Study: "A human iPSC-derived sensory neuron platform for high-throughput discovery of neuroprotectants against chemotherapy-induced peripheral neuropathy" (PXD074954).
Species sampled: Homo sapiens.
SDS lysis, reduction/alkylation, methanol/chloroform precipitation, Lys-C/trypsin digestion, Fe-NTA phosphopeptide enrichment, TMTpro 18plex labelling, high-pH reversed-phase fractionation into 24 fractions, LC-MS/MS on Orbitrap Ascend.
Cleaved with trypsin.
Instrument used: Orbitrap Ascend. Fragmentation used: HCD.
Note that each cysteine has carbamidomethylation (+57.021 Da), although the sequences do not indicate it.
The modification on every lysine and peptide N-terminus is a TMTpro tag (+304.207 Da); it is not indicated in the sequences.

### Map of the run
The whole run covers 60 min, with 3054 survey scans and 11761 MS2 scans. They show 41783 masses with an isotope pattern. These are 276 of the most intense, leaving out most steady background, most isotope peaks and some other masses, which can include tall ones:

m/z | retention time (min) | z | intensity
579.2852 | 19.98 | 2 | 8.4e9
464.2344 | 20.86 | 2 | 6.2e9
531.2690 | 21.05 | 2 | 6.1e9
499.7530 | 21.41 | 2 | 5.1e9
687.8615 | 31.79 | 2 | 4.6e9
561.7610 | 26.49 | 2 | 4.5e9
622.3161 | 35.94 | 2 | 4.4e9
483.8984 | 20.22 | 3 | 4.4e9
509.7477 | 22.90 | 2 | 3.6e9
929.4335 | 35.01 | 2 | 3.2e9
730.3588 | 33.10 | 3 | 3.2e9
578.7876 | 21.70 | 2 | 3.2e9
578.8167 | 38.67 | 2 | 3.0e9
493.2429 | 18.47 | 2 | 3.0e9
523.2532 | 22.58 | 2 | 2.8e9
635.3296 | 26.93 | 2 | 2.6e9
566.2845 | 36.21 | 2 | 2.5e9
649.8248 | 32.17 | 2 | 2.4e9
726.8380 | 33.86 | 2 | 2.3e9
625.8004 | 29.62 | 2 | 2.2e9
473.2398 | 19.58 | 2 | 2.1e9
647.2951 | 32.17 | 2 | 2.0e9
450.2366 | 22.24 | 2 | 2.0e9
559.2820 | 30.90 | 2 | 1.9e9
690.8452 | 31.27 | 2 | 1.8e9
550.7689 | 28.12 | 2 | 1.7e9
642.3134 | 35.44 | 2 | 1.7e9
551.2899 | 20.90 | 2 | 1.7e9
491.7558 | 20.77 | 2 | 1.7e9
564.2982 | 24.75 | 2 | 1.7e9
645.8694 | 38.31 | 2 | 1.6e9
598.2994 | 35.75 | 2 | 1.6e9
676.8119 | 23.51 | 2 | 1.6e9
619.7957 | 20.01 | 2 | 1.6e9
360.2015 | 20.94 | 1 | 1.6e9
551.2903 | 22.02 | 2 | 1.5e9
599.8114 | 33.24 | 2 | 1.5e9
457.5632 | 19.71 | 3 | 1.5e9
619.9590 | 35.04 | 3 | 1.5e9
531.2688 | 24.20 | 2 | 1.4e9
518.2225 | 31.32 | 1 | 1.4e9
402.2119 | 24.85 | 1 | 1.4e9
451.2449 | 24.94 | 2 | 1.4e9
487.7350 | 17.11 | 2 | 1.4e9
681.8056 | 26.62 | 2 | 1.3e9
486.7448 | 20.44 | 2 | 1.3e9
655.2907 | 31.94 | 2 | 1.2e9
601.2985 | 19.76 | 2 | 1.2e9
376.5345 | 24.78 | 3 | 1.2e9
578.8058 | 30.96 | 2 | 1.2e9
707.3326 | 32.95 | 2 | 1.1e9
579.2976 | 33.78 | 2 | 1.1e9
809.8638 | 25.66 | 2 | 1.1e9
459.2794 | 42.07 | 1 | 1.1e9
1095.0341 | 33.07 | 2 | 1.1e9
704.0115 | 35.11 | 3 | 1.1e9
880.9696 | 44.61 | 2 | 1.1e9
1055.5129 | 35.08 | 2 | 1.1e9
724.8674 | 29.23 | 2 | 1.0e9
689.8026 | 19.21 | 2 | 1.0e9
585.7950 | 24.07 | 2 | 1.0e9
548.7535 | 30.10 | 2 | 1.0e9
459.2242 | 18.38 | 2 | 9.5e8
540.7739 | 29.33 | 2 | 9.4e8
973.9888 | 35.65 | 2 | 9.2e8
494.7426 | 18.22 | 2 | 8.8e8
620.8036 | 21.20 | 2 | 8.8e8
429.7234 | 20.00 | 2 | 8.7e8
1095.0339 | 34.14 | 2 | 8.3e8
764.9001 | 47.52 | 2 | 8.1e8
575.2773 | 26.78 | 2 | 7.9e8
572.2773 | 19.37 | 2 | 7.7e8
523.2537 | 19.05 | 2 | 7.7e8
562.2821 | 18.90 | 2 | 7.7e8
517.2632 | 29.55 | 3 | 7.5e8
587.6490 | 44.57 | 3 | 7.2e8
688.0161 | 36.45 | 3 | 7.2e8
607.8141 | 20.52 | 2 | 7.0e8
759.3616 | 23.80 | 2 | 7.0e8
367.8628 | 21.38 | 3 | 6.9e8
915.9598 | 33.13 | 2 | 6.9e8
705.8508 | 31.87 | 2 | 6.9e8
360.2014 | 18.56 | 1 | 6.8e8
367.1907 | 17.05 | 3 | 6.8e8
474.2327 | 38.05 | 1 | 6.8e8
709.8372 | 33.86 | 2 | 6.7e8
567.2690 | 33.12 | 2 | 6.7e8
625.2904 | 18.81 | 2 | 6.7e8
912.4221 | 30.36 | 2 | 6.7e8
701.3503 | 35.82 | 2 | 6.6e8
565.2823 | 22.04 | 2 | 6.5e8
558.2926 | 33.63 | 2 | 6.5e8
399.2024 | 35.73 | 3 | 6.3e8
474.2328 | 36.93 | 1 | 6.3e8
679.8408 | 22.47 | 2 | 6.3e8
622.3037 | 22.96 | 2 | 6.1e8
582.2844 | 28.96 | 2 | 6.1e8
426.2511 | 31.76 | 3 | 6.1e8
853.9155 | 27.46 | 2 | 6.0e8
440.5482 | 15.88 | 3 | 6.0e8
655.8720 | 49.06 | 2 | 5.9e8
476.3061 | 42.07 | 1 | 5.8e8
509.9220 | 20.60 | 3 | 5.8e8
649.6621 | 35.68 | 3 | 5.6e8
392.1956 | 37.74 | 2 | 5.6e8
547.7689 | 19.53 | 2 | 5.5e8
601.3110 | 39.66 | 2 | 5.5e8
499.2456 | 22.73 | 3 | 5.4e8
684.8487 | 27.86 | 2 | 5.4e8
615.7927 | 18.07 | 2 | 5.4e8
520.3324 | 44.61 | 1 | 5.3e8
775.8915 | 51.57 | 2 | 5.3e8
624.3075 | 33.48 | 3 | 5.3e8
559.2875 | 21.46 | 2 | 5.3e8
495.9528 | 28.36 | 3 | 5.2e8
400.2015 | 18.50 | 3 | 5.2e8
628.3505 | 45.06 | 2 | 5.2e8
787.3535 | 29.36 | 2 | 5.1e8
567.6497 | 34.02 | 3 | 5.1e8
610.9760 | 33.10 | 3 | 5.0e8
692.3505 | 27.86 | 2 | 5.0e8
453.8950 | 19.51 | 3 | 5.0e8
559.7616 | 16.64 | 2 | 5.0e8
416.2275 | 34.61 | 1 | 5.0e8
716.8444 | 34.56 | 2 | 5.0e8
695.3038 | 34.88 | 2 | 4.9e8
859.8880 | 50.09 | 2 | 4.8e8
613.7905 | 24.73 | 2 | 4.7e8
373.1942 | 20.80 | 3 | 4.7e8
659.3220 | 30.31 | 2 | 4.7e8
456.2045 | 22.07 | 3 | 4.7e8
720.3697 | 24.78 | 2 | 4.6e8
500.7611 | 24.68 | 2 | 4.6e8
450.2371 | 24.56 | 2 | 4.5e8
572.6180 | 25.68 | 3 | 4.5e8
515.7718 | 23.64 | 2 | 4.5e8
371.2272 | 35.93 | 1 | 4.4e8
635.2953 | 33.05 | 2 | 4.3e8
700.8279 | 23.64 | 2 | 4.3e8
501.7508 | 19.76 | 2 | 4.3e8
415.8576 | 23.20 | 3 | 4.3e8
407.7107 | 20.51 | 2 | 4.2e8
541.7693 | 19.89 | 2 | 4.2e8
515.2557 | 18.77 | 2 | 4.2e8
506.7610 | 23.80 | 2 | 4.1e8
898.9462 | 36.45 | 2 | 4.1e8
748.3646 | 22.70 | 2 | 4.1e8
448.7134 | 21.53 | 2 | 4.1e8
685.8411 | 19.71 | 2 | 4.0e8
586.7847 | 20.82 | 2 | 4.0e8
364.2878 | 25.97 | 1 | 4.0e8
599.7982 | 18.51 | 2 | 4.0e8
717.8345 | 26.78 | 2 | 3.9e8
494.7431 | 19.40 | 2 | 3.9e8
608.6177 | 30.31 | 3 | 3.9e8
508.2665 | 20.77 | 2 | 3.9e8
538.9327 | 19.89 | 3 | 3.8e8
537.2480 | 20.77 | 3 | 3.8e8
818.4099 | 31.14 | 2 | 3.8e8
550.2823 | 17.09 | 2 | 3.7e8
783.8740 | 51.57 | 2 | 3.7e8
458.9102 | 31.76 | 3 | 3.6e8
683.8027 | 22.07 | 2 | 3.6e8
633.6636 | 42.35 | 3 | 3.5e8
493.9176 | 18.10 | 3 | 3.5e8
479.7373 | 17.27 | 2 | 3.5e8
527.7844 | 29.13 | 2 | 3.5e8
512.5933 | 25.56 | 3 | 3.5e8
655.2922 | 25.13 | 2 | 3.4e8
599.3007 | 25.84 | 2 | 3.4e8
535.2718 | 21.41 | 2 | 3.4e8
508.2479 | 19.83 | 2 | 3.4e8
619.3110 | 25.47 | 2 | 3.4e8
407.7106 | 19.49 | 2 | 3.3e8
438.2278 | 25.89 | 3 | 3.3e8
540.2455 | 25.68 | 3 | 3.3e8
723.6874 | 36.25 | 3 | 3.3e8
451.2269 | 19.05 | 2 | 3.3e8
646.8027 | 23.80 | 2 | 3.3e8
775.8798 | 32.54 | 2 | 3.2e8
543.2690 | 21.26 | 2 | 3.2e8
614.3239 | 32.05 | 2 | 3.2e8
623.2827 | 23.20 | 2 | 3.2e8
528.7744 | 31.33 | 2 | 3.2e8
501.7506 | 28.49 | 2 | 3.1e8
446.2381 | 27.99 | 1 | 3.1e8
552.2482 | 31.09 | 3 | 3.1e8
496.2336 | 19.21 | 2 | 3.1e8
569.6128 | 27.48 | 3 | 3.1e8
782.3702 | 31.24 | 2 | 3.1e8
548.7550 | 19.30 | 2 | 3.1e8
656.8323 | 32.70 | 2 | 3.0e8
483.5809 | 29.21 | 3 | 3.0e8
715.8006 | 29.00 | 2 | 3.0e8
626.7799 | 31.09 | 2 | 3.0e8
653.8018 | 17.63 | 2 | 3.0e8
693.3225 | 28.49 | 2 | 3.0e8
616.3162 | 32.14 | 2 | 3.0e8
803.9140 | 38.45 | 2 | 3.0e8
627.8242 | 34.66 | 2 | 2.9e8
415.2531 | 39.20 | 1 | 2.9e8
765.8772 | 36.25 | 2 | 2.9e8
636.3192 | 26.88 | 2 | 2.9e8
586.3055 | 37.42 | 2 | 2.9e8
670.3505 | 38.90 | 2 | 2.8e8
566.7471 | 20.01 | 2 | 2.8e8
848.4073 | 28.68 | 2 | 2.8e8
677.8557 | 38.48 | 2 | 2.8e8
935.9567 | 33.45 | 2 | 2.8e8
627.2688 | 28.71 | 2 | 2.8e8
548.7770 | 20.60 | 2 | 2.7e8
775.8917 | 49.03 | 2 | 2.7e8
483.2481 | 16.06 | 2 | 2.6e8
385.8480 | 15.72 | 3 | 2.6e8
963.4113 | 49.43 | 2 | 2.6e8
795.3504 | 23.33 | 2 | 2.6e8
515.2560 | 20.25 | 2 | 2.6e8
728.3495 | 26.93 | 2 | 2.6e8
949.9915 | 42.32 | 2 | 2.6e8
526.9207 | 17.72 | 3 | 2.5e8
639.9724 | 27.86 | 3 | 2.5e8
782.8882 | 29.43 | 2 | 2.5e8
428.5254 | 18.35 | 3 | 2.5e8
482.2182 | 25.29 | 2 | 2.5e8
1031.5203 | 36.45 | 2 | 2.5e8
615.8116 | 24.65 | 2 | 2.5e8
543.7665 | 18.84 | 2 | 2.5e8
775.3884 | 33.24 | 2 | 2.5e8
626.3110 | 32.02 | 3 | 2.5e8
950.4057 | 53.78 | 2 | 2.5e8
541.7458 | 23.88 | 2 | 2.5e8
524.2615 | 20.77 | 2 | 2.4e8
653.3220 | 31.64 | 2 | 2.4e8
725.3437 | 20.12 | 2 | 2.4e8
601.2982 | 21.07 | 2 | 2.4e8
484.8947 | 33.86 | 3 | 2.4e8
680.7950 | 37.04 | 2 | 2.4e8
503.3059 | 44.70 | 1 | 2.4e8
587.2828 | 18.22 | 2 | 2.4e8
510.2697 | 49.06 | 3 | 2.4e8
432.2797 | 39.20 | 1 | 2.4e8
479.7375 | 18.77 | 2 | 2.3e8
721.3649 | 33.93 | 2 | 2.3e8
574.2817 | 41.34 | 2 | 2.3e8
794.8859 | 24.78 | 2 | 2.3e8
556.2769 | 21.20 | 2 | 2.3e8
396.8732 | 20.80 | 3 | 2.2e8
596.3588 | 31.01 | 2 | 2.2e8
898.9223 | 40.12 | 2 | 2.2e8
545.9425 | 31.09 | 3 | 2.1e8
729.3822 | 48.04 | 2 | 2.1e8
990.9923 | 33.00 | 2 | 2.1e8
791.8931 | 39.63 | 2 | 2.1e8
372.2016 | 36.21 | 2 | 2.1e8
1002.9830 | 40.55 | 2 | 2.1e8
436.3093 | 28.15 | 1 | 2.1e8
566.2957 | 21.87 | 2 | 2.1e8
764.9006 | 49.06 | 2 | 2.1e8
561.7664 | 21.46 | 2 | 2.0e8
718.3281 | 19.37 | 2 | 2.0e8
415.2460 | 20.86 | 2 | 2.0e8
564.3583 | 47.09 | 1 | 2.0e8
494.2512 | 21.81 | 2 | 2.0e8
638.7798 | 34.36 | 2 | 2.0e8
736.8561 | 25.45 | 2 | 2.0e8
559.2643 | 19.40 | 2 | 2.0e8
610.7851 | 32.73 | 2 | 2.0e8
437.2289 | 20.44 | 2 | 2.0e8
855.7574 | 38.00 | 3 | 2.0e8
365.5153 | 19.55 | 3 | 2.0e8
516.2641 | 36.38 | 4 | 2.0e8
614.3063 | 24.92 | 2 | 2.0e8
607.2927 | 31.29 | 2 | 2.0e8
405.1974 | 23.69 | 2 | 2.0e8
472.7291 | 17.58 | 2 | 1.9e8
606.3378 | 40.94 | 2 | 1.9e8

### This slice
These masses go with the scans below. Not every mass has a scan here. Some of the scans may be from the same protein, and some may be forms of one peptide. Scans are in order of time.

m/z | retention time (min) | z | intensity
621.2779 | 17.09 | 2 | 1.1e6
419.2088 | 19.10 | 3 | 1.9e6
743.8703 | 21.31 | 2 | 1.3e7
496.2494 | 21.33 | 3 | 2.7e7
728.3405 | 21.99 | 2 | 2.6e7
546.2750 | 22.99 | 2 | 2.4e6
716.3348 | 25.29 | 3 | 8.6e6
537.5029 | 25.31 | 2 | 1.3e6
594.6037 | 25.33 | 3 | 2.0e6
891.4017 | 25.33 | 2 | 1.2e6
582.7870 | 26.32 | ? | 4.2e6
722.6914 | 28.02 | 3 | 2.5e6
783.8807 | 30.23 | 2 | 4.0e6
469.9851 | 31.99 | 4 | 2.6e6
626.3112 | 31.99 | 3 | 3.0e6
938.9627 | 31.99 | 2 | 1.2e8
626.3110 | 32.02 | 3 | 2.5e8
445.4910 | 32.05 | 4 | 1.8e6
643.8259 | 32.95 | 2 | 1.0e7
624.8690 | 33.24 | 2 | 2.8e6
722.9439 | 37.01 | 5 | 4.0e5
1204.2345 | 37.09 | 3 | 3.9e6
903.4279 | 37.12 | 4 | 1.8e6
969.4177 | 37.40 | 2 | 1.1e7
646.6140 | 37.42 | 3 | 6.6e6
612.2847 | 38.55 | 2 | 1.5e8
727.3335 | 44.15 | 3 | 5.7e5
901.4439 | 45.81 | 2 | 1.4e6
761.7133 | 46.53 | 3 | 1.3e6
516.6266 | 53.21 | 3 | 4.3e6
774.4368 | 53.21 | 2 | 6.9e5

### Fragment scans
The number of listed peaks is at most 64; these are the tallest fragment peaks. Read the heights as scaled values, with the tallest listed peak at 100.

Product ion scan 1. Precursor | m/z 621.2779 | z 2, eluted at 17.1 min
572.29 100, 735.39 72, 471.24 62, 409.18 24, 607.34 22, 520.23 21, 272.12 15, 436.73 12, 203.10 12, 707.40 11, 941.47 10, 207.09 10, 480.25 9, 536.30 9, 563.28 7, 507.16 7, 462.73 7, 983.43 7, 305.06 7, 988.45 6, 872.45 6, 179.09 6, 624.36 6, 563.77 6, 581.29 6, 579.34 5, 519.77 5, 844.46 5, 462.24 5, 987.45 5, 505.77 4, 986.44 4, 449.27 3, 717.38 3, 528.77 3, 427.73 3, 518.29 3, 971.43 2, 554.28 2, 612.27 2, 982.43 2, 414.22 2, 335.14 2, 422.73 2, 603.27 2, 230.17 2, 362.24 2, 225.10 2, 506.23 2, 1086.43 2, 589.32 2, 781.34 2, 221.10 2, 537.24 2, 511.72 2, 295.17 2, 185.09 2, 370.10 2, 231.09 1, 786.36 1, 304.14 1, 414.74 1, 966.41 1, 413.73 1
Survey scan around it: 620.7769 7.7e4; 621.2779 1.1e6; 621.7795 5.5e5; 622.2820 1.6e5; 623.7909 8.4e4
ID: GSSAQHS[+79.9663]PS (99%)
Peak assignments: prec-H3PO4 2+ 572.29; b5 735.39; b7-H3PO4 2+ 471.24; y4-H3PO4 409.18; b4 607.34; b7 2+ 520.23; y3-H3PO4 272.12; b6 2+ 436.73; y2 203.10; a5 707.40; b7-H3PO4 941.47; b3 536.30; y4 507.16; int(HS[+79.9663]) 305.06; b6 872.45; a4 579.34; b8-H3PO4 2+ 519.77; a6 844.46; b2 449.27; b5-H2O 717.38; b6-H2O 2+ 427.73; b3-H2O 518.29; prec-H2O 2+ 612.27; b1 362.24; b4-H2O 589.32; y5-H3PO4 537.24; b7-NH3 2+ 511.72; y2-H2O 185.09; y3 370.10

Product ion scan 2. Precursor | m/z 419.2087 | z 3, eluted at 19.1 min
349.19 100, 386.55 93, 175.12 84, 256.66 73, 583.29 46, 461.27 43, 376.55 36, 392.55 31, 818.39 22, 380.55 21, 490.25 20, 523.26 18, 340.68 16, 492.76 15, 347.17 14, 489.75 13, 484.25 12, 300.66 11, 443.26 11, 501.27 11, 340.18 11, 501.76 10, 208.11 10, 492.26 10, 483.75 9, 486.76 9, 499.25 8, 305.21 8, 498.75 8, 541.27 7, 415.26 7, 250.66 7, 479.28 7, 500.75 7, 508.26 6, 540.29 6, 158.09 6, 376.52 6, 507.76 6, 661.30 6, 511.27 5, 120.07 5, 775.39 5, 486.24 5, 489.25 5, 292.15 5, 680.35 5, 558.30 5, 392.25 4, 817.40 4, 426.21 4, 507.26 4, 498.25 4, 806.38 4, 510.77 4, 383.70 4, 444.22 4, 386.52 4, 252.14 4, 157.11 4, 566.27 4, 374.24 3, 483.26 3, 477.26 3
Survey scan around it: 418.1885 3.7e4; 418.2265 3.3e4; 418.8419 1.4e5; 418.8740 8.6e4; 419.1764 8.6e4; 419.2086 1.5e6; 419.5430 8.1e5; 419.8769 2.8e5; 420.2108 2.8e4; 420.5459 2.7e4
ID: SS[+79.9663]PPRGDR (99%)
Peak assignments: y6 2+ 349.19; prec-H3PO4 3+ 386.55; y1 175.12; y5-NH3 583.29; b2-H3PO4 461.27; int(PPRGD) 523.26; y6-NH3 2+ 340.68; y3 347.17; y5 2+ 300.66; y6-H2O 2+ 340.18; b7-H3PO4 2+ 492.26; intact tag 305.21; y1-NH3 158.09; y4-NH3 486.24; y5-NH3 2+ 292.15; y6-NH3 680.35; b1 392.25; int(PRGD) 426.21; y7-H3PO4 2+ 383.70; y4 2+ 252.14; y1-H2O 157.11

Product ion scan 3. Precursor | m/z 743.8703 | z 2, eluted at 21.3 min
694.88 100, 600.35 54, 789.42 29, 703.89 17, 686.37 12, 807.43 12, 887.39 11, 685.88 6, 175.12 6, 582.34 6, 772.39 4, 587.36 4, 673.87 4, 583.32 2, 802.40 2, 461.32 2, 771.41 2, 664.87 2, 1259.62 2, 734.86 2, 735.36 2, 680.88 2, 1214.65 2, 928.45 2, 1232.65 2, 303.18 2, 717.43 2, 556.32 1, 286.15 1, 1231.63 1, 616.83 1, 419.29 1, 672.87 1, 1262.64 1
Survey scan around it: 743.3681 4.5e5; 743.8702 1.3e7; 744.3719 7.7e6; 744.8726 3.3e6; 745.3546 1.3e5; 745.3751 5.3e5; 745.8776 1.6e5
ID: RGS[+79.9663]SDPTVQR (95%)
Peak assignments: prec-H3PO4 2+ 694.88; y5 600.35; b5-H3PO4 789.42; b5 887.39; y1 175.12; y5-H2O 582.34; b3-H3PO4 587.36; y5-NH3 583.32; y7 802.40; b1 461.32; prec-H2O 2+ 734.86; prec-NH3 2+ 735.36; b9-H3PO4 1214.65; y9-H3PO4 928.45; y2 303.18; y2-NH3 286.15

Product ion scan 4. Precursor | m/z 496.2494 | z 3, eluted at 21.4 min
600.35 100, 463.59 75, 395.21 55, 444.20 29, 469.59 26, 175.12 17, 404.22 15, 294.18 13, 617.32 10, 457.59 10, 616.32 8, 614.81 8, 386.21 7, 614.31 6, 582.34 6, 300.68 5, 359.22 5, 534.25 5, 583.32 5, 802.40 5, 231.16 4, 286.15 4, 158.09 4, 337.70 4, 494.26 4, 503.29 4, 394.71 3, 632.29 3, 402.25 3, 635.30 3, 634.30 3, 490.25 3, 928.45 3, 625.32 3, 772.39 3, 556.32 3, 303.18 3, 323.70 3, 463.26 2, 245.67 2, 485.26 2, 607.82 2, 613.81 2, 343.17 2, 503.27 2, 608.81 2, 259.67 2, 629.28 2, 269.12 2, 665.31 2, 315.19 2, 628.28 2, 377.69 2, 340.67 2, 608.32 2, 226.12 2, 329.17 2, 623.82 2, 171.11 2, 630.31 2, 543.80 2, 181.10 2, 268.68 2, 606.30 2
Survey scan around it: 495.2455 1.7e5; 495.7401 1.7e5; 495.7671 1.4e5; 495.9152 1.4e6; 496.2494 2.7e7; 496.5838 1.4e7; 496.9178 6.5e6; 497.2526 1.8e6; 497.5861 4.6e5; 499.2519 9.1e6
Same neutral mass as scan 3, in a different charge state and at about the same time. Shared peaks include scan 3's y1, y2, y5 and y7.
ID: RGS[+79.9663]SDPTVQR (99%)
Peak assignments: y5 600.35; prec-H3PO4 3+ 463.59; b5-H3PO4 2+ 395.21; b5 2+ 444.20; y1 175.12; b3-H3PO4 2+ 294.18; y5-H2O 582.34; y5 2+ 300.68; b7-H2O 2+ 534.25; y5-NH3 583.32; y7 802.40; b1 2+ 231.16; y2-NH3 286.15; y1-NH3 158.09; b4-H3PO4 2+ 337.70; b7-H3PO4 2+ 494.26; y4 503.29; y3 402.25; prec-H2O 3+ 490.25; y9-H3PO4 928.45; y2 303.18; b9-H3PO4 2+ 607.82; b3 2+ 343.17; b2 2+ 259.67; b8-H3PO4 2+ 543.80

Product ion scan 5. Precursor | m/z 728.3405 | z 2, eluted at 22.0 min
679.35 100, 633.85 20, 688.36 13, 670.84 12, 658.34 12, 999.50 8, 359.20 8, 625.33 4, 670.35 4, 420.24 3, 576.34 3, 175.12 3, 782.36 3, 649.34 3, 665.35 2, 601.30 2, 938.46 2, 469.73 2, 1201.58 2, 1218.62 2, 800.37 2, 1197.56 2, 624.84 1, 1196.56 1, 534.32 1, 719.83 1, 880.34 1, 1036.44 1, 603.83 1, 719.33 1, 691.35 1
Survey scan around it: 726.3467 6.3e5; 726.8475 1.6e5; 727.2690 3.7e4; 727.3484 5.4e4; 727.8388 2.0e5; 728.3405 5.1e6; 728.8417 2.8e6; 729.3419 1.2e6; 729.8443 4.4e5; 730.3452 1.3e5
ID: DRPPCS[+79.9663]PSR (99%)
Peak assignments: prec-H3PO4 2+ 679.35; b6-H3PO4 999.50; y3 359.20; b1 420.24; b2 576.34; y1 175.12; y7-H3PO4 782.36; y8-H3PO4 938.46; y8-H3PO4 2+ 469.73; prec-NH3 2+ 719.83; y7 880.34; y8 1036.44; prec-H2O 2+ 719.33

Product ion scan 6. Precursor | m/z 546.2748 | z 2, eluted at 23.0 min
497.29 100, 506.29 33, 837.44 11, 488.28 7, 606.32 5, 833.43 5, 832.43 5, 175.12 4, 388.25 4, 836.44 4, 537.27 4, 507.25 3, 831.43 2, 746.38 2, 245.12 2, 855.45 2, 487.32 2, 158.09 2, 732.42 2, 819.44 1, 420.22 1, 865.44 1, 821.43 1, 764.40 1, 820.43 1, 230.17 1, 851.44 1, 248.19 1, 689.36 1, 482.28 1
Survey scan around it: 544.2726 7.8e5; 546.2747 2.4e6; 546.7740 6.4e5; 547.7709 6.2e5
ID: T[+79.9663]VSSASR (99%)
Peak assignments: prec-H3PO4 2+ 497.29; y6 606.32; y1 175.12; prec-H2O 2+ 537.27; y5 507.25; y2-NH3 245.12; b2-H3PO4 487.32; y1-NH3 158.09; b5-H3PO4 732.42; b6-H3PO4 819.44; y4 420.22

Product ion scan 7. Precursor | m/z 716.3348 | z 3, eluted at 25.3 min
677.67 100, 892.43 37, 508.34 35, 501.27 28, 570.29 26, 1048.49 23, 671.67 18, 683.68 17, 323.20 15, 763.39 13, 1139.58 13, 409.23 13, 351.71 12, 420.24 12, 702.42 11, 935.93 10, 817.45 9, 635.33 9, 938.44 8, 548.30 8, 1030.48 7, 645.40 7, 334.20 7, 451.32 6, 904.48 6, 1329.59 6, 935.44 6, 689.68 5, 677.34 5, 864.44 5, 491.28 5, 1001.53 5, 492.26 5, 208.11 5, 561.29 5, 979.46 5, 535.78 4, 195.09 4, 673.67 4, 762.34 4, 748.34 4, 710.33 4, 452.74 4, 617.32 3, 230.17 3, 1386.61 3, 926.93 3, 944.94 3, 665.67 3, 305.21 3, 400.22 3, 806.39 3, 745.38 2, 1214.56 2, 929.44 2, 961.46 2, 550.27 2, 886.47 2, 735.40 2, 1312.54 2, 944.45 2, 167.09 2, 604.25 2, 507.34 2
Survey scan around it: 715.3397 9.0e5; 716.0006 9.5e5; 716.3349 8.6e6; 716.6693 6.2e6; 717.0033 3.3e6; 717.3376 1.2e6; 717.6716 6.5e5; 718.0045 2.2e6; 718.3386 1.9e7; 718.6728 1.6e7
ID: DAGSQESSPS[+79.9663]N[+0.9840]GHGK (90%)
Peak assignments: b6 892.43; y2 508.34; b8-H2O 1048.49; prec-H3PO4 3+ 683.68; y3 2+ 323.20; b5 763.39; y5 2+ 409.23; y4 2+ 351.71; b1 420.24; y4 702.42; y5 817.45; b4 635.33; b3 548.30; y3 645.40; y1 451.32; a6 864.44; b2 491.28; y7-H3PO4 2+ 492.26; b7 979.46; y8-H3PO4 2+ 535.78; int(GH) 195.09; prec-H2O 3+ 710.33; b4-H2O 617.32; intact tag 305.21; b5-H2O 745.38; b7-H2O 961.46; y6-H3PO4 886.47; a5 735.40; b10-H2O 1312.54; int(GH-CO) 167.09

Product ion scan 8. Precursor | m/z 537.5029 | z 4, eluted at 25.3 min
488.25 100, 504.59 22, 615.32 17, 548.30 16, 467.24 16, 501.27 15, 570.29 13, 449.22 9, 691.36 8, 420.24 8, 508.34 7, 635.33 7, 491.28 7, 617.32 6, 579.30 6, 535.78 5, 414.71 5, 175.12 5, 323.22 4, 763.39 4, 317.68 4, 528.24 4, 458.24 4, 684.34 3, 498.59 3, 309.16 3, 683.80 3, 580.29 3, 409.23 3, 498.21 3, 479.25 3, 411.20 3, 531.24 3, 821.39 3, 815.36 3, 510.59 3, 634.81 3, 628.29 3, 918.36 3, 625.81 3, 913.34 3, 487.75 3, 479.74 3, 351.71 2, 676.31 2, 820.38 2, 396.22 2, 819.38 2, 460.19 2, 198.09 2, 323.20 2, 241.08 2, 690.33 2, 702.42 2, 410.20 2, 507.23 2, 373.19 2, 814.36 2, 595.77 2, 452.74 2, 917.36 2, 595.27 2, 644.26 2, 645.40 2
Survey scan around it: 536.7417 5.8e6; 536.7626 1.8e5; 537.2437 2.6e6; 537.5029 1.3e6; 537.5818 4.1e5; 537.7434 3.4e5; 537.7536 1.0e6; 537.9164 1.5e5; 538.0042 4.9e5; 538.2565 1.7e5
Same neutral mass as scan 7, at another charge and at about the same time. A modification may sit on another residue here, which would move the fragments between the two sites. Shared peaks include scan 7's b4, b5, y2, y3, y3 2+, y4, y4 2+ and y5 2+.
ID: DAGSQES[+79.9663]SPSN[+0.9840]GHGK (70%)
Peak assignments: b3 548.30; y7 2+ 501.27; b1 420.24; y2 508.34; b4 635.33; b2 491.28; b4-H2O 617.32; y9-H3PO4 2+ 579.30; y8-H2O 2+ 535.78; b5 763.39; y10-H2O 2+ 683.80; y5 2+ 409.23; y9 2+ 628.29; y4 2+ 351.71; y3 2+ 323.20; y4 702.42; y6 2+ 452.74; y3 645.40

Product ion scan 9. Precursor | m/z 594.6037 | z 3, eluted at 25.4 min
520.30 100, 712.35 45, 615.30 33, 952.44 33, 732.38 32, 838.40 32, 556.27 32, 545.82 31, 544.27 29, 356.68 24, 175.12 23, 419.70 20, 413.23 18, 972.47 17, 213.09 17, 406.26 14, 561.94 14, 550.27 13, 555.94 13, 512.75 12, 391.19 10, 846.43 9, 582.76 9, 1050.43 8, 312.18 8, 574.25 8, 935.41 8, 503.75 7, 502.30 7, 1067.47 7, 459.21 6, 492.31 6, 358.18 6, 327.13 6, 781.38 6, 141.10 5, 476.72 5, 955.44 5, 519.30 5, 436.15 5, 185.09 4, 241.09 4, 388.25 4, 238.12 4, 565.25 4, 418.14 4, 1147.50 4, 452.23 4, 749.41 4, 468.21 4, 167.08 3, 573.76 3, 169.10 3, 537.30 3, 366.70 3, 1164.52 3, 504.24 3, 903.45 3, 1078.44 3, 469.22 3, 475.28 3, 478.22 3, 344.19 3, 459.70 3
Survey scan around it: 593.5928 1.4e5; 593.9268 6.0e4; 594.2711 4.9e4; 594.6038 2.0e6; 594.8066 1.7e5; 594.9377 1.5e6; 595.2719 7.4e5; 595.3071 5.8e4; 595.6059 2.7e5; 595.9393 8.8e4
ID: TNPDNGS[+79.9663]PAMTHR (99%)
Peak assignments: b2 520.30; y6 712.35; y5 615.30; y9-H3PO4 952.44; b4 732.38; y8-H3PO4 838.40; y4 544.27; y6 2+ 356.68; y1 175.12; y8-H3PO4 2+ 419.70; y3 413.23; b7-H3PO4 972.47; int(PD) 213.09; b1 406.26; prec-H3PO4 3+ 561.94; y7-H3PO4 2+ 391.19; b5 846.43; y11-H3PO4 2+ 582.76; y2 312.18; b2-H2O 502.30; y10-H3PO4 1067.47; a2 492.31; int(NPD) 327.13; y7-H3PO4 781.38; int(PA-CO) 141.10; y9-H3PO4 2+ 476.72; int(PD-CO) 185.09; int(PA) 169.10; y11-H3PO4 1164.52; b6 903.45

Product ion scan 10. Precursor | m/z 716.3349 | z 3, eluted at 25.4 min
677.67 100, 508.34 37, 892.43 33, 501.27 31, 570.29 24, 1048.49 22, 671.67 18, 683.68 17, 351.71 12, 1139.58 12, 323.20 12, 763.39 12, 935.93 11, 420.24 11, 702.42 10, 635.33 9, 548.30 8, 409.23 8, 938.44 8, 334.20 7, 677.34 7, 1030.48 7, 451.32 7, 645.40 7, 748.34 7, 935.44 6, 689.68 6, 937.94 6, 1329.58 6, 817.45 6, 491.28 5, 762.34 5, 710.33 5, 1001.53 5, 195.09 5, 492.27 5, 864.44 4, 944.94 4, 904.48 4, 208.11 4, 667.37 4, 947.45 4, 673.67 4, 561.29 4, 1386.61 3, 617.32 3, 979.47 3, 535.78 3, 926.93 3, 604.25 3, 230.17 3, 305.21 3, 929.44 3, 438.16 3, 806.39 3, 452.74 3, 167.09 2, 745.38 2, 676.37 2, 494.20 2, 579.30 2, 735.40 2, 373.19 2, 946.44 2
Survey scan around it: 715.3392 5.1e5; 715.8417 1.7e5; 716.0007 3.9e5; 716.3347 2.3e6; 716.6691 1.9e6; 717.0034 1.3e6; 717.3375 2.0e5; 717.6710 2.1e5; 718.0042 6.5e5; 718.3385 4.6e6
Same precursor as scan 7 and at about the same time. Shared peaks include scan 7's y1, y2, y3, y3 2+, y4, y4 2+, y5 and y5 2+.
ID: DAGSQESSPS[+79.9663]N[+0.9840]GHGK (90%)
Peak assignments: y2 508.34; b6 892.43; b8-H2O 1048.49; prec-H3PO4 3+ 683.68; y4 2+ 351.71; y3 2+ 323.20; b5 763.39; b1 420.24; y4 702.42; b4 635.33; b3 548.30; y5 2+ 409.23; y1 451.32; y3 645.40; y5 817.45; b2 491.28; prec-H2O 3+ 710.33; int(GH) 195.09; y7-H3PO4 2+ 492.27; a6 864.44; b4-H2O 617.32; b7 979.47; y8-H3PO4 2+ 535.78; intact tag 305.21; int(GH-CO) 167.09; b5-H2O 745.38; y9-H3PO4 2+ 579.30; a5 735.40

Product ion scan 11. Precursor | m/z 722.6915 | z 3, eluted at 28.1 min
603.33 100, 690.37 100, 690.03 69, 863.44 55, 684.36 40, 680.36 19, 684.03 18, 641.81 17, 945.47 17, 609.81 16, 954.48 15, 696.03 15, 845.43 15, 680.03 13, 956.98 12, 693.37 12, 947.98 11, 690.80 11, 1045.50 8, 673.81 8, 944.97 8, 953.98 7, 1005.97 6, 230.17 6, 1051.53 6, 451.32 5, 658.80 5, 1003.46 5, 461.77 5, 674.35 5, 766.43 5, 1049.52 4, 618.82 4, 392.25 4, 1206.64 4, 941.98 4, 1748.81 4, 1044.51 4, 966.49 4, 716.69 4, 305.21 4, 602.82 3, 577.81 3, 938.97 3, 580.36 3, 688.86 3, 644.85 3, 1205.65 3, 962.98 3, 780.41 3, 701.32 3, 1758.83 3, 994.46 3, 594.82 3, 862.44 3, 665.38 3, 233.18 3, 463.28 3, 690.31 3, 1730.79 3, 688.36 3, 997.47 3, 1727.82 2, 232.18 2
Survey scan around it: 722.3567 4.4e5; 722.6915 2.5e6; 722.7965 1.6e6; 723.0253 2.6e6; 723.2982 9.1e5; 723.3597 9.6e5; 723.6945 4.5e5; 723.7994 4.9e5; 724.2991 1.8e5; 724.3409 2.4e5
ID: SATEST[+79.9663]PGERGEEK (99%)
Peak assignments: y8 2+ 603.33; prec-H3PO4 3+ isotope 690.37; prec-H3PO4 3+ 690.03; b6-H3PO4 863.44; b4 693.37; y1 451.32; y5 2+ 461.77; y4 766.43; b1 392.25; y8 isotope 1206.64; prec-H2O 3+ 716.69; intact tag 305.21; y2 580.36; y10-H3PO4 2+ isotope 688.86; y9-H3PO4 2+ 644.85; y8 1205.65; b5 780.41; y8-NH3 2+ 594.82; a4 665.38; b2 463.28; y10-H3PO4 2+ 688.36

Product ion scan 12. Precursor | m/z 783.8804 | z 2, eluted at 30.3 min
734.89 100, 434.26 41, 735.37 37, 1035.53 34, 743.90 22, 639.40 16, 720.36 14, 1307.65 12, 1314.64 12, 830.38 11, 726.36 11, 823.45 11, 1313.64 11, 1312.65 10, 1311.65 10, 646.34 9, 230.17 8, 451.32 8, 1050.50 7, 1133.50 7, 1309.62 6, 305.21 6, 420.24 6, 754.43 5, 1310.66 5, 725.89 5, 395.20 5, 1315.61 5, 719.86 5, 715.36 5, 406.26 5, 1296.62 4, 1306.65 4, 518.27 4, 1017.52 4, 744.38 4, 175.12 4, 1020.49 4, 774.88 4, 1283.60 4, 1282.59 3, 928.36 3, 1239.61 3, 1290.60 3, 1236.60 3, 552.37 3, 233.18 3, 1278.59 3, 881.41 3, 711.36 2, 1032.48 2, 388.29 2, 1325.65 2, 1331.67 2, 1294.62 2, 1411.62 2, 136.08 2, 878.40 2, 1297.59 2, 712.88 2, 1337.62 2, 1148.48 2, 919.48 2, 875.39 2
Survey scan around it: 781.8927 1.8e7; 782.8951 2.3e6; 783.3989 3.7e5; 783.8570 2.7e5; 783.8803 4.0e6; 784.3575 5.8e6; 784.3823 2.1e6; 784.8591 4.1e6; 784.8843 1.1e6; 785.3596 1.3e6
ID: EPDS[+79.9663]DSTK (99%)
Peak assignments: prec-H3PO4 2+ 734.89; b1 434.26; y7-H3PO4 1035.53; y3 639.40; b5-H3PO4 830.38; y5-H3PO4 823.45; b3 646.34; y1 451.32; y7 1133.50; intact tag 305.21; y4 754.43; b4-H3PO4 715.36; a1 406.26; y7-H3PO4 2+ 518.27; prec-H2O 2+ 774.88; b5 928.36; y2 552.37

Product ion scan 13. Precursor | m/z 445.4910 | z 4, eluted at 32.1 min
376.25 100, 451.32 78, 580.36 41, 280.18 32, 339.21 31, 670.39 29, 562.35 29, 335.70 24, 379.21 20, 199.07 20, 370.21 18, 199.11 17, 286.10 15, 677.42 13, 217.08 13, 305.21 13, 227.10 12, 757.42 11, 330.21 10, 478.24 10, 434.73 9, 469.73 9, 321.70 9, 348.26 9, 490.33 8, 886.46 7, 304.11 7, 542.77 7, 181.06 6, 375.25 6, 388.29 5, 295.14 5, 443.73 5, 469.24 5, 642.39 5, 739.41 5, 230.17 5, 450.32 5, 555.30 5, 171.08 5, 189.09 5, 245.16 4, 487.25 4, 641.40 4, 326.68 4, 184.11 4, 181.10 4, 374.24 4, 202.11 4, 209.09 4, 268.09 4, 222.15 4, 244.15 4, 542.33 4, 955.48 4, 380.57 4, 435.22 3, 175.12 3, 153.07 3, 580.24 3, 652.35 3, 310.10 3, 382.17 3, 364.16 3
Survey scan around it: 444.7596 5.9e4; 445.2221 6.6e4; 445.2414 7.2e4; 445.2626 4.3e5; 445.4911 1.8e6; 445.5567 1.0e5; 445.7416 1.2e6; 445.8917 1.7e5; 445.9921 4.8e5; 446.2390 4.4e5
ID: APS[-18.0106]QSESEPEK (80%)
Peak assignments: b1 376.25; y1 451.32; y2 580.36; y3 2+ 339.21; b4 670.39; y2-H2O 562.35; int(SE-H2O) 199.07; int(EP-CO) 199.11; int(SES-H2O) 286.10; y3 677.42; int(SE) 217.08; intact tag 305.21; int(EP) 227.10; b5 757.42; y3-H2O 2+ 330.21; a1 348.26; b6 886.46; int(SES) 304.11; int(PS[-18.0106]Q) 295.14; a4 642.39; b5-H2O 739.41; int(SE-CO) 189.09; int(EP-H2O) 209.09; b3 542.33; b7-H2O 955.48; int(PS[-18.0106]QS) 382.17

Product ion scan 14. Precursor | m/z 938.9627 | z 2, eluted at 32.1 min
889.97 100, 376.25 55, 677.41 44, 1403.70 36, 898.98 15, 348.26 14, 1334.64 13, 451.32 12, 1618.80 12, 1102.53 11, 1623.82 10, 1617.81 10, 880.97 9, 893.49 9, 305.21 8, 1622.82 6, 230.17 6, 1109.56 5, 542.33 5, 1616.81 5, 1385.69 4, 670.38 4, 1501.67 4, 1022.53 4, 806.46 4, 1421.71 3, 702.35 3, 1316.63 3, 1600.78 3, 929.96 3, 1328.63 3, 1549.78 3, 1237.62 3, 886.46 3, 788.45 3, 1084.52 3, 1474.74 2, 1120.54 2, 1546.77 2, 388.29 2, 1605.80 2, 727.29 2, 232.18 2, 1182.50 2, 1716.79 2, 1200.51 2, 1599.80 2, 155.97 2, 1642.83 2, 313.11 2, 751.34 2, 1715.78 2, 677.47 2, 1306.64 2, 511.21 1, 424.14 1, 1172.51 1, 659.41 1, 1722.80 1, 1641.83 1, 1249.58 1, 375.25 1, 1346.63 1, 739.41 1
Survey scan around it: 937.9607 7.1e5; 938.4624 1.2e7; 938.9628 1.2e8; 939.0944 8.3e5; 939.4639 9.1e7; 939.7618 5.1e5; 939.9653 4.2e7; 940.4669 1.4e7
ID: APS[+79.9663]QSESEPEK (99%)
Peak assignments: prec-H3PO4 2+ 889.97; b1 376.25; y3 677.41; y10-H3PO4 1403.70; a1 348.26; y1 451.32; b8-H3PO4 1102.53; y5 893.49; intact tag 305.21; y7 1109.56; b3-H3PO4 542.33; b4-H3PO4 670.38; y10 1501.67; y6 1022.53; y4 806.46; y10-H3PO4 2+ 702.35; prec-H2O 2+ 929.96; b10-H3PO4 1328.63; y8 1237.62; b6-H3PO4 886.46; y4-H2O 788.45; b8-H2O 1182.50; b8 1200.51; y10 2+ 751.34; y9-H3PO4 1306.64; a8 1172.51; y3-H2O 659.41

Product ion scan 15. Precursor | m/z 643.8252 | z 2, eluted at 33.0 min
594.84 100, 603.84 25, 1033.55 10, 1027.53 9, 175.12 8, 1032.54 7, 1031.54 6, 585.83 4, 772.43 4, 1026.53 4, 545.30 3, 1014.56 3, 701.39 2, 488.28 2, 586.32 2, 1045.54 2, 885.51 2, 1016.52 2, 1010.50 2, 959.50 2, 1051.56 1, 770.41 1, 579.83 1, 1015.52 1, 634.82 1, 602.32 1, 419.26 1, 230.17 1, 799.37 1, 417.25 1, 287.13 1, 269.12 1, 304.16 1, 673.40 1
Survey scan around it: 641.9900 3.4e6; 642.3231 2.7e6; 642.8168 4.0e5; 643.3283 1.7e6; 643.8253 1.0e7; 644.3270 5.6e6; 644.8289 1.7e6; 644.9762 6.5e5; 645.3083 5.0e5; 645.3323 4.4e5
ID: NGS[+79.9663]GVALER (99%)
Peak assignments: prec-H3PO4 2+ 594.84; y1 175.12; b6-H3PO4 772.43; b3-H3PO4 545.30; b8-H3PO4 1014.56; b5-H3PO4 701.39; y4 488.28; b7-H3PO4 885.51; y8-H3PO4 770.41; prec-H2O 2+ 634.82; b4-H3PO4 602.32; b1 419.26; b5 799.37; y3 417.25; y2-NH3 287.13; y2 304.16

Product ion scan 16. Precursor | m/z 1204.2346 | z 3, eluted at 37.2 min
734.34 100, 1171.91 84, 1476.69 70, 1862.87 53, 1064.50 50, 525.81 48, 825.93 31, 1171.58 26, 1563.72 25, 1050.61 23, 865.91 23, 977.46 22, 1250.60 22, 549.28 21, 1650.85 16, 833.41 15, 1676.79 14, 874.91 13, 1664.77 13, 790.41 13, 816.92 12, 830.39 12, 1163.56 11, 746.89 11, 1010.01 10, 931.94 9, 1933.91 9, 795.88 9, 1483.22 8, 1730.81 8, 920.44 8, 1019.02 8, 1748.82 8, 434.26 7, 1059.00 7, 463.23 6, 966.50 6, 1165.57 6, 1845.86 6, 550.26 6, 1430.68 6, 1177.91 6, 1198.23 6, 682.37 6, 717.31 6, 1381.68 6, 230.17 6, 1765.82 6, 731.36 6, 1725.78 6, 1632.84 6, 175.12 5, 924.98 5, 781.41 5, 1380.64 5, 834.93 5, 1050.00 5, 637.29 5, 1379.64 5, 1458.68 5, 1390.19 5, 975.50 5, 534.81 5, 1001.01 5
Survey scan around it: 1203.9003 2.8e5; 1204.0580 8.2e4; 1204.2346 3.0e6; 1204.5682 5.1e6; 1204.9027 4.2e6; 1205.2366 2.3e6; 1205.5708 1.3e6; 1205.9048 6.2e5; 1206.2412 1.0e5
ID: EDKS[+79.9663]PSEESAPTTSPESVSGSVPSSGSSGR (95%)
Peak assignments: y8 734.34; prec-H3PO4 3+ isotope 1171.91; y16 1476.69; y20 1862.87; y12 1064.50; b4-H3PO4 2+ 525.81; b10-H3PO4 2+ 825.93; prec-H3PO4 3+ 1171.58; y17 1563.72; b4-H3PO4 1050.61; b10-H2O 2+ 865.91; y11 977.46; y14 1250.60; b2 549.28; b10-H3PO4 1650.85; y9 833.41; b10 2+ 874.91; y18 1664.77; b9-H3PO4 2+ 790.41; b9-H2O 2+ 830.39; y13 1163.56; b8-H3PO4 2+ 746.89; y20 2+ 931.94; y21 1933.91; b8 2+ 795.88; b10-H2O 1730.81; y10 920.44; b14-H3PO4 2+ 1019.02; b10 1748.82; b1 434.26; b14-H2O 2+ 1059.00; y5 463.23; b11 1845.86; y6 550.26; b22-NH3 2+ 1430.68; prec-H2O 3+ 1198.23; b7-H3PO4 2+ 682.37; y8-NH3 717.31; y19 1765.82; b7 2+ 731.36; y1 175.12; b12-H3PO4 2+ 924.98; b21-H2O 2+ 1380.64; y7 637.29; y15 1379.64; y16-H2O 1458.68; b22-H3PO4 2+ 1390.19; b13-H3PO4 2+ 975.50

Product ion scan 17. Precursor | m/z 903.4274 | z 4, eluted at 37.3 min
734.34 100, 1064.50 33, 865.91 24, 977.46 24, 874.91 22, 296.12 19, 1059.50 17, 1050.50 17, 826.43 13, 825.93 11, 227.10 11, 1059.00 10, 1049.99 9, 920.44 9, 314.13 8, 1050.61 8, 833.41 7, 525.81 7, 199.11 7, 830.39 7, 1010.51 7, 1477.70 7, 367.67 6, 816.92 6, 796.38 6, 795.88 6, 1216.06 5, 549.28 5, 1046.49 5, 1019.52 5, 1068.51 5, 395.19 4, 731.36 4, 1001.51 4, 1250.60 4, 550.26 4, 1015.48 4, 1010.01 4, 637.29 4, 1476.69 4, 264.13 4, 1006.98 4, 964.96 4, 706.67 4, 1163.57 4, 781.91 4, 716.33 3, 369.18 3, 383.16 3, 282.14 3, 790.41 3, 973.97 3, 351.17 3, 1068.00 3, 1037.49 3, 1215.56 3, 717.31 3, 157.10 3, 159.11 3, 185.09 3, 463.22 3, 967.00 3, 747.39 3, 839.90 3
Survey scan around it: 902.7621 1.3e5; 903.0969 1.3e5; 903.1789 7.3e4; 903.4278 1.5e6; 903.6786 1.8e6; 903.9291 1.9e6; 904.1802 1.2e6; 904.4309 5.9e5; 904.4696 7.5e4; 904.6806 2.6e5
Same neutral mass as scan 16, at another charge and at about the same time. The peaks in common include scan 16's y8, y9, y10, y11, y12, y13, y14 and y16.
ID: EDKS[+79.9663]PSEESAPTTSPESVSGSVPSSGSSGR (98%)
Peak assignments: y8 734.34; y12 1064.50; b10-H2O 2+ 865.91; y11 977.46; b10 2+ 874.91; int(PSE-H2O) 296.12; b14-NH3 2+ 1059.50; b10-H3PO4 2+ isotope 826.43; b10-H3PO4 2+ 825.93; int(PE) 227.10; b14-H2O 2+ 1059.00; y10 920.44; int(PSE) 314.13; b4-H3PO4 1050.61; y9 833.41; b4-H3PO4 2+ 525.81; int(PT) 199.11; b9-H2O 2+ 830.39; y16 isotope 1477.70; y8 2+ 367.67; b8 2+ isotope 796.38; b8 2+ 795.88; b17-NH3 2+ 1216.06; b2 549.28; y12-H2O 1046.49; b14 2+ isotope 1068.51; b7 2+ 731.36; y14 1250.60; y6 550.26; b13-H2O 2+ 1015.48; y7 637.29; y16 1476.69; b12-H2O 2+ 964.96; y13 1163.57; y8-H2O 716.33; b9-H3PO4 2+ 790.41; b12 2+ 973.97; b14 2+ 1068.00; b17-H2O 2+ 1215.56; y8-NH3 717.31; int(PS-CO) 157.10; int(PS) 185.09; y5 463.22

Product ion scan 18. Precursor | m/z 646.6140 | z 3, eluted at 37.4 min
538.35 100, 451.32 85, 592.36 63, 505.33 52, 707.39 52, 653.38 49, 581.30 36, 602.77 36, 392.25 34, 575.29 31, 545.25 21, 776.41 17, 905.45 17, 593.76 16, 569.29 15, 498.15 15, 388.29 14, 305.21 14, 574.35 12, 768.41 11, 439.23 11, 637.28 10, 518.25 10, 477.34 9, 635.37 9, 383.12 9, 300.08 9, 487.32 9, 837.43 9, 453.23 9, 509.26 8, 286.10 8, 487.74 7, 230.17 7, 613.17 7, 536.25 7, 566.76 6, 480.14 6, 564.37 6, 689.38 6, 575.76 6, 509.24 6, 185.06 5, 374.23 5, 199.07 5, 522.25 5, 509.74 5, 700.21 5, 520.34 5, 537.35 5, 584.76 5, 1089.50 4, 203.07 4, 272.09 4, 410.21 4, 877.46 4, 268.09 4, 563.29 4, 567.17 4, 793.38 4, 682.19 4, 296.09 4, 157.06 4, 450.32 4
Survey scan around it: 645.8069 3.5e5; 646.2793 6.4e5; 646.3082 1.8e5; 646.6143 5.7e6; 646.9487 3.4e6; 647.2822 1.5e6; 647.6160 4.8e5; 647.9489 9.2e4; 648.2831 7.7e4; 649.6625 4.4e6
ID: SLSDS[+79.9663]ES[+79.9663]DDSK (99%)
Peak assignments: y2 538.35; y1 451.32; b3 592.36; b2 505.33; b4 707.39; y3 653.38; b1 392.25; b5-H3PO4 776.41; b6-H3PO4 905.45; intact tag 305.21; b3-H2O 574.35; y4 768.41; a2 477.34; y3-H2O 635.37; b2-H2O 487.32; y5-H3PO4 837.43; a3 564.37; b4-H2O 689.38; int(SD-H2O) 185.06; y2-H2O 520.34; int(SD) 203.07

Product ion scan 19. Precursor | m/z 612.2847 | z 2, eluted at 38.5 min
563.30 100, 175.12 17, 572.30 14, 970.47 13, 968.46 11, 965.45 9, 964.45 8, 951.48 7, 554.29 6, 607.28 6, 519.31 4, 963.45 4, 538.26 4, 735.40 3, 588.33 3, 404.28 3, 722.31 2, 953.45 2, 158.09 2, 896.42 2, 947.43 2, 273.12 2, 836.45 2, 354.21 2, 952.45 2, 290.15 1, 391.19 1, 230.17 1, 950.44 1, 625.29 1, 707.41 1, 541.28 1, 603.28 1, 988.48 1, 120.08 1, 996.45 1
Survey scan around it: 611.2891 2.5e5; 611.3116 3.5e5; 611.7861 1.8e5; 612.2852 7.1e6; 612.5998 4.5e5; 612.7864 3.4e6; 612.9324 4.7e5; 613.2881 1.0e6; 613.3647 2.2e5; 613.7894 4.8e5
ID: VDS[+79.9663]FTDR (99%)
Peak assignments: prec-H3PO4 2+ 563.30; y1 175.12; b6-H3PO4 951.48; y5-H3PO4 607.28; b2 519.31; y4 538.26; b4-H3PO4 735.40; b3-H3PO4 588.33; b1 404.28; y6-H3PO4 722.31; y1-NH3 158.09; y2-NH3 273.12; b5-H3PO4 836.45; y2 290.15; y3 391.19; prec-H2O 2+ 603.28; imm. F 120.08

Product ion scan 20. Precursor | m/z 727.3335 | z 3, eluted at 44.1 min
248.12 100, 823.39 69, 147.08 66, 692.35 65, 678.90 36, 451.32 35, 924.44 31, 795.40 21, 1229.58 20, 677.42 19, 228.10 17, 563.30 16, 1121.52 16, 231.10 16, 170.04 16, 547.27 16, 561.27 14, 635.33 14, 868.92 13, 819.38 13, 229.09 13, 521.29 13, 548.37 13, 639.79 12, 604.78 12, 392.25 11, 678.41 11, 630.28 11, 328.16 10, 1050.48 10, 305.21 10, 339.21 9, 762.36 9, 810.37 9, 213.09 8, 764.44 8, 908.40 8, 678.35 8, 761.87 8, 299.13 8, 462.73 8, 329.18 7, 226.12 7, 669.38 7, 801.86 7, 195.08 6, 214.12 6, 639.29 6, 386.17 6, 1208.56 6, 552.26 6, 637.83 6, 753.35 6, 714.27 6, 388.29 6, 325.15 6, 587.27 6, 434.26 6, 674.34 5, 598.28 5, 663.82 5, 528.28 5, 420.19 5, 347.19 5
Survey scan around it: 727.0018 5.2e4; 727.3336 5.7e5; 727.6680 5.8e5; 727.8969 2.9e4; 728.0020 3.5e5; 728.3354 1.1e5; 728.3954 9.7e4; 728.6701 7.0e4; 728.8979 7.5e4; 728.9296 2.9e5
ID: SENGMTGS[+79.9663]ASSLNNVVTQ (95%)
Peak assignments: y2 248.12; b5 823.39; y1 147.08; b4 692.35; b6 924.44; a5 795.40; b9-H3PO4 1121.52; y2-NH3 231.10; b3 635.33; int(NN) 229.09; b2 521.29; b1 392.25; int(NNV) 328.16; b8-H3PO4 1050.48; intact tag 305.21; y3-H2O 329.18; int(NV) 214.12; b10-H3PO4 1208.56; y6 674.34; y3 347.19

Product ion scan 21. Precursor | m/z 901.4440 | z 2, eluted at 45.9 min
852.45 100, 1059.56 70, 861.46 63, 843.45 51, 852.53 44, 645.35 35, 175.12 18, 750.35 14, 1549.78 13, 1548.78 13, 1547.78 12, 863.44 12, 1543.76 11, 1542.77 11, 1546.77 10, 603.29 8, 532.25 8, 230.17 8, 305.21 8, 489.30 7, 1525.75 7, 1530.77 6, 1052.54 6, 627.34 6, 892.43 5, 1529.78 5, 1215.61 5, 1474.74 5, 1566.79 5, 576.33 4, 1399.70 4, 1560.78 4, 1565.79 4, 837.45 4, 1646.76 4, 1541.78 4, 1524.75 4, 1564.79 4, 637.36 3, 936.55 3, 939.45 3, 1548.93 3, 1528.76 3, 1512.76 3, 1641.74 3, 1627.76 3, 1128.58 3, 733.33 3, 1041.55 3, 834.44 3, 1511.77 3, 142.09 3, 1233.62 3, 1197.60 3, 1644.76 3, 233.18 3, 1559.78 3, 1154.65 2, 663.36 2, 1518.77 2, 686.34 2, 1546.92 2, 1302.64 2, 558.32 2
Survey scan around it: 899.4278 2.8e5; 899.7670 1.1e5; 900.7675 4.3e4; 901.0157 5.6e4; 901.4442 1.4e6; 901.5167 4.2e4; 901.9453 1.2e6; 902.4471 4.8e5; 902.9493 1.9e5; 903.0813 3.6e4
ID: PSSS[+79.9663]PVIFAGGQDR (99%)
Peak assignments: prec-H3PO4 2+ 852.45; y10 1059.56; b4-H3PO4 645.35; y1 175.12; y7 750.35; y8 863.44; y6 603.29; y5 532.25; intact tag 305.21; b2 489.30; b7 1052.54; prec-H2O 2+ 892.43; y12-H3PO4 1215.61; b3 576.33; b6 939.45; b13 1627.76; y11-H3PO4 1128.58; y7-NH3 733.33; y10-H2O 1041.55; y13-H3PO4 1302.64; b3-H2O 558.32

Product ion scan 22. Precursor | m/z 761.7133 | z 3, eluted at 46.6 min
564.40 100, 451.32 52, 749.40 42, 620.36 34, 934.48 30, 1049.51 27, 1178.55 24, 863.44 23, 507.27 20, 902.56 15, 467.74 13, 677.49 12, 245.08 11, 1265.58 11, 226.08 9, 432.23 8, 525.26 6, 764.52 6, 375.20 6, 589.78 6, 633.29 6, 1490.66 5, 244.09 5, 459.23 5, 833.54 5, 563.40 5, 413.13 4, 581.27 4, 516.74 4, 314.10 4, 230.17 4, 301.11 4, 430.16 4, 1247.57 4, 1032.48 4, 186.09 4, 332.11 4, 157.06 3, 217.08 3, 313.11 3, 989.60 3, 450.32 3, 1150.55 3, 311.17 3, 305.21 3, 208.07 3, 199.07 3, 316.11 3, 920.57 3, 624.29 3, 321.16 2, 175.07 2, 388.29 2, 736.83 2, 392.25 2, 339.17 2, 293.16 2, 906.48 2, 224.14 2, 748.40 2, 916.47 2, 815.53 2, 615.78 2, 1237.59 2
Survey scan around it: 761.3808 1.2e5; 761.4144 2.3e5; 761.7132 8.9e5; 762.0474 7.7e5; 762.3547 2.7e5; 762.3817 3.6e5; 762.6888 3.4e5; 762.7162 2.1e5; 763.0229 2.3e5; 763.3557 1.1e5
ID: SDIENADESSS[+79.9663]SILK (80%) / SDIENADESS[+79.9663]SSILK (10%)
The fragments leave the site open.
Peak assignments for the leading candidate: y2 564.40; y1 451.32; b4 749.40; b3 620.36; b6 934.48; b7 1049.51; b8 1178.55; b5 863.44; b2 507.27; y3 677.49; int(DE) 245.08; b9 1265.58; int(EN-H2O) 226.08; y4 764.52; int(EN) 244.09; y5-H3PO4 833.54; int(DES-H2O) 314.10; int(NAD) 301.11; int(ENAD) 430.16; b9-H2O 1247.57; b7-NH3 1032.48; int(NA) 186.09; int(DES) 332.11; int(SS-H2O) 157.06; int(ES) 217.08; a8 1150.55; intact tag 305.21; int(ES-H2O) 199.07; int(ADE) 316.11; y6-H3PO4 920.57; int(SS) 175.07; b1 392.25; a6 906.48; b6-H2O 916.47; a9 1237.59

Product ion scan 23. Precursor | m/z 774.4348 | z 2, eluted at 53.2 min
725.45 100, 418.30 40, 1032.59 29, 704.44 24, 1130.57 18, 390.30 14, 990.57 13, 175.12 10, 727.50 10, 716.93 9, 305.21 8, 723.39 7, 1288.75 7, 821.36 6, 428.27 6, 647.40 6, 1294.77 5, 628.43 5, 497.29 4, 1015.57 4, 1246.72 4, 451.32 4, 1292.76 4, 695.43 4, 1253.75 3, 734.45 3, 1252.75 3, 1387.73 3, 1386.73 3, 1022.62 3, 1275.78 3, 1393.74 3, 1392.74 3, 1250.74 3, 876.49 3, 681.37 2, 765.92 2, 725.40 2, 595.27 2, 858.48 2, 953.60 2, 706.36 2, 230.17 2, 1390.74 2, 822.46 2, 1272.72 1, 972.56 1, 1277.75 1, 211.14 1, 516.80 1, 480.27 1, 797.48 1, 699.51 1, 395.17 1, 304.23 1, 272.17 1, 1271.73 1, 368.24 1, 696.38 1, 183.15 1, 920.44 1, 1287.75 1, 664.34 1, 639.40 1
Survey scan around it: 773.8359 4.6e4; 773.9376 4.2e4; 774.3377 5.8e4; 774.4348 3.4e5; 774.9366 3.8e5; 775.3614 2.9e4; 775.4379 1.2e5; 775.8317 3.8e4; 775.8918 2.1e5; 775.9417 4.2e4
ID: LPLVPES[+79.9663]PRR (99%)
Peak assignments: prec-H3PO4 2+ 725.45; b1 418.30; y9-H3PO4 1032.59; y9 1130.57; a1 390.30; y1 175.12; b4 727.50; intact tag 305.21; y6-H3PO4 723.39; y6 821.36; y3 428.27; b3 628.43; y4-H3PO4 497.29; b7-H3PO4 1022.62; b9-H3PO4 1275.78; prec-NH3 2+ 765.92; y4 595.27; b6 953.60; y7-H3PO4 822.46; int(PL) 211.14; y9-H3PO4 2+ 516.80; a4 699.51; int(PL-CO) 183.15; y7 920.44

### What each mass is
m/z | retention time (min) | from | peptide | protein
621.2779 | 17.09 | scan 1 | GSSAQHS[+79.9663]PS | EEPD1
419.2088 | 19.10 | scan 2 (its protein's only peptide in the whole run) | SS[+79.9663]PPRGDR | ANKRD26 (rests on one peptide)
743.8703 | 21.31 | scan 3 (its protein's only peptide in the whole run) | RGS[+79.9663]SDPTVQR | CLEC16A (rests on one peptide)
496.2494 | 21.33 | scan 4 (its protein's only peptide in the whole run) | RGS[+79.9663]SDPTVQR | CLEC16A (rests on one peptide)
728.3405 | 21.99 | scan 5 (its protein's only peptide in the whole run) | DRPPCS[+79.9663]PSR | PTBP3 (rests on one peptide)
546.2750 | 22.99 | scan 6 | T[+79.9663]VSSASR | SLC4A4
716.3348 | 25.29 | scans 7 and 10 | DAGSQESSPS[+79.9663]N[+0.9840]GHGK | EEPD1
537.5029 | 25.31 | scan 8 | DAGSQES[+79.9663]SPSN[+0.9840]GHGK (uncertain) | EEPD1, if the peptide is right
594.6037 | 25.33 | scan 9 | TNPDNGS[+79.9663]PAMTHR | SLC4A4
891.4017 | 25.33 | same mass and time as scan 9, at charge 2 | TNPDNGS[+79.9663]PAMTHR | SLC4A4
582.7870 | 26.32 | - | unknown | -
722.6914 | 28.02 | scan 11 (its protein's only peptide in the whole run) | SATEST[+79.9663]PGERGEEK | CHD3 (or a close relative) (rests on one peptide)
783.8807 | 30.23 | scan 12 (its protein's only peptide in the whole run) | EPDS[+79.9663]DSTK | CDC42BPB (rests on one peptide)
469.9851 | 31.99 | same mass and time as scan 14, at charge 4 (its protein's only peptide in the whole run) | APS[+79.9663]QSESEPEK | MPDZ (rests on one peptide)
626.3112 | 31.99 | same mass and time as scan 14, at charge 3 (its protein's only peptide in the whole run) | APS[+79.9663]QSESEPEK | MPDZ (rests on one peptide)
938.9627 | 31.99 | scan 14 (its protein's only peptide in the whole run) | APS[+79.9663]QSESEPEK | MPDZ (rests on one peptide)
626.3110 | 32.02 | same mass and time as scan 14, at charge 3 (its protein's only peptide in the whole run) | APS[+79.9663]QSESEPEK | MPDZ (rests on one peptide)
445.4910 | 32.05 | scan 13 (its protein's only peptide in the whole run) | APS[-18.0106]QSESEPEK (uncertain) | MPDZ, if the peptide is right (rests on one peptide)
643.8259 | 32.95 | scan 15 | NGS[+79.9663]GVALER | EEPD1
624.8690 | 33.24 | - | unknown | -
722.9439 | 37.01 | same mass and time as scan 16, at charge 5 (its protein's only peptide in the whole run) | EDKS[+79.9663]PSEESAPTTSPESVSGSVPSSGSSGR | RAD23A (rests on one peptide)
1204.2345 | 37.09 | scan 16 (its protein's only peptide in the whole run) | EDKS[+79.9663]PSEESAPTTSPESVSGSVPSSGSSGR | RAD23A (rests on one peptide)
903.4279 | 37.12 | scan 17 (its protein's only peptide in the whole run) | EDKS[+79.9663]PSEESAPTTSPESVSGSVPSSGSSGR | RAD23A (rests on one peptide)
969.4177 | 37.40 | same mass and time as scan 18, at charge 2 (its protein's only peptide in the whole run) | SLSDS[+79.9663]ES[+79.9663]DDSK | CBX3 (rests on one peptide)
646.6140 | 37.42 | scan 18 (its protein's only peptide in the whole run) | SLSDS[+79.9663]ES[+79.9663]DDSK | CBX3 (rests on one peptide)
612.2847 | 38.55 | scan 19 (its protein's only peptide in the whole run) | VDS[+79.9663]FTDR | PPM1E (rests on one peptide)
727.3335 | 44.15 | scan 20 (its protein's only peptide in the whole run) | SENGMTGS[+79.9663]ASSLNNVVTQ | FSD1L (rests on one peptide)
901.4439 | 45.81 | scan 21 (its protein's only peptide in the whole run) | PSSS[+79.9663]PVIFAGGQDR | PCBP2 (rests on one peptide)
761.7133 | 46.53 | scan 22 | SDIENADESSS[+79.9663]SILK (site uncertain) | SLC4A4
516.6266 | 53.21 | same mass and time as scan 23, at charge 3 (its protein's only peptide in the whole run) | LPLVPES[+79.9663]PRR | ZC3HC1 (rests on one peptide)
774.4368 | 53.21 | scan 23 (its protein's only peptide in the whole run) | LPLVPES[+79.9663]PRR | ZC3HC1 (rests on one peptide)

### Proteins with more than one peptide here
- Scans 1, 7, 10 and 15: 3 peptides of Endonuclease/exonuclease/phosphatase family domain-containing protein 1 (EEPD1, Q7L9B9). These scans cover residues 104-112, 366-380 and 552-560 of its 569 residues. Scan 8 may belong here too.
- Scans 6, 9 and 22: 3 peptides of Electrogenic sodium bicarbonate cotransporter 1 (SLC4A4, Q9Y6R1). These scans cover residues 68-82, 230-236 and 239-251 of its 1079 residues.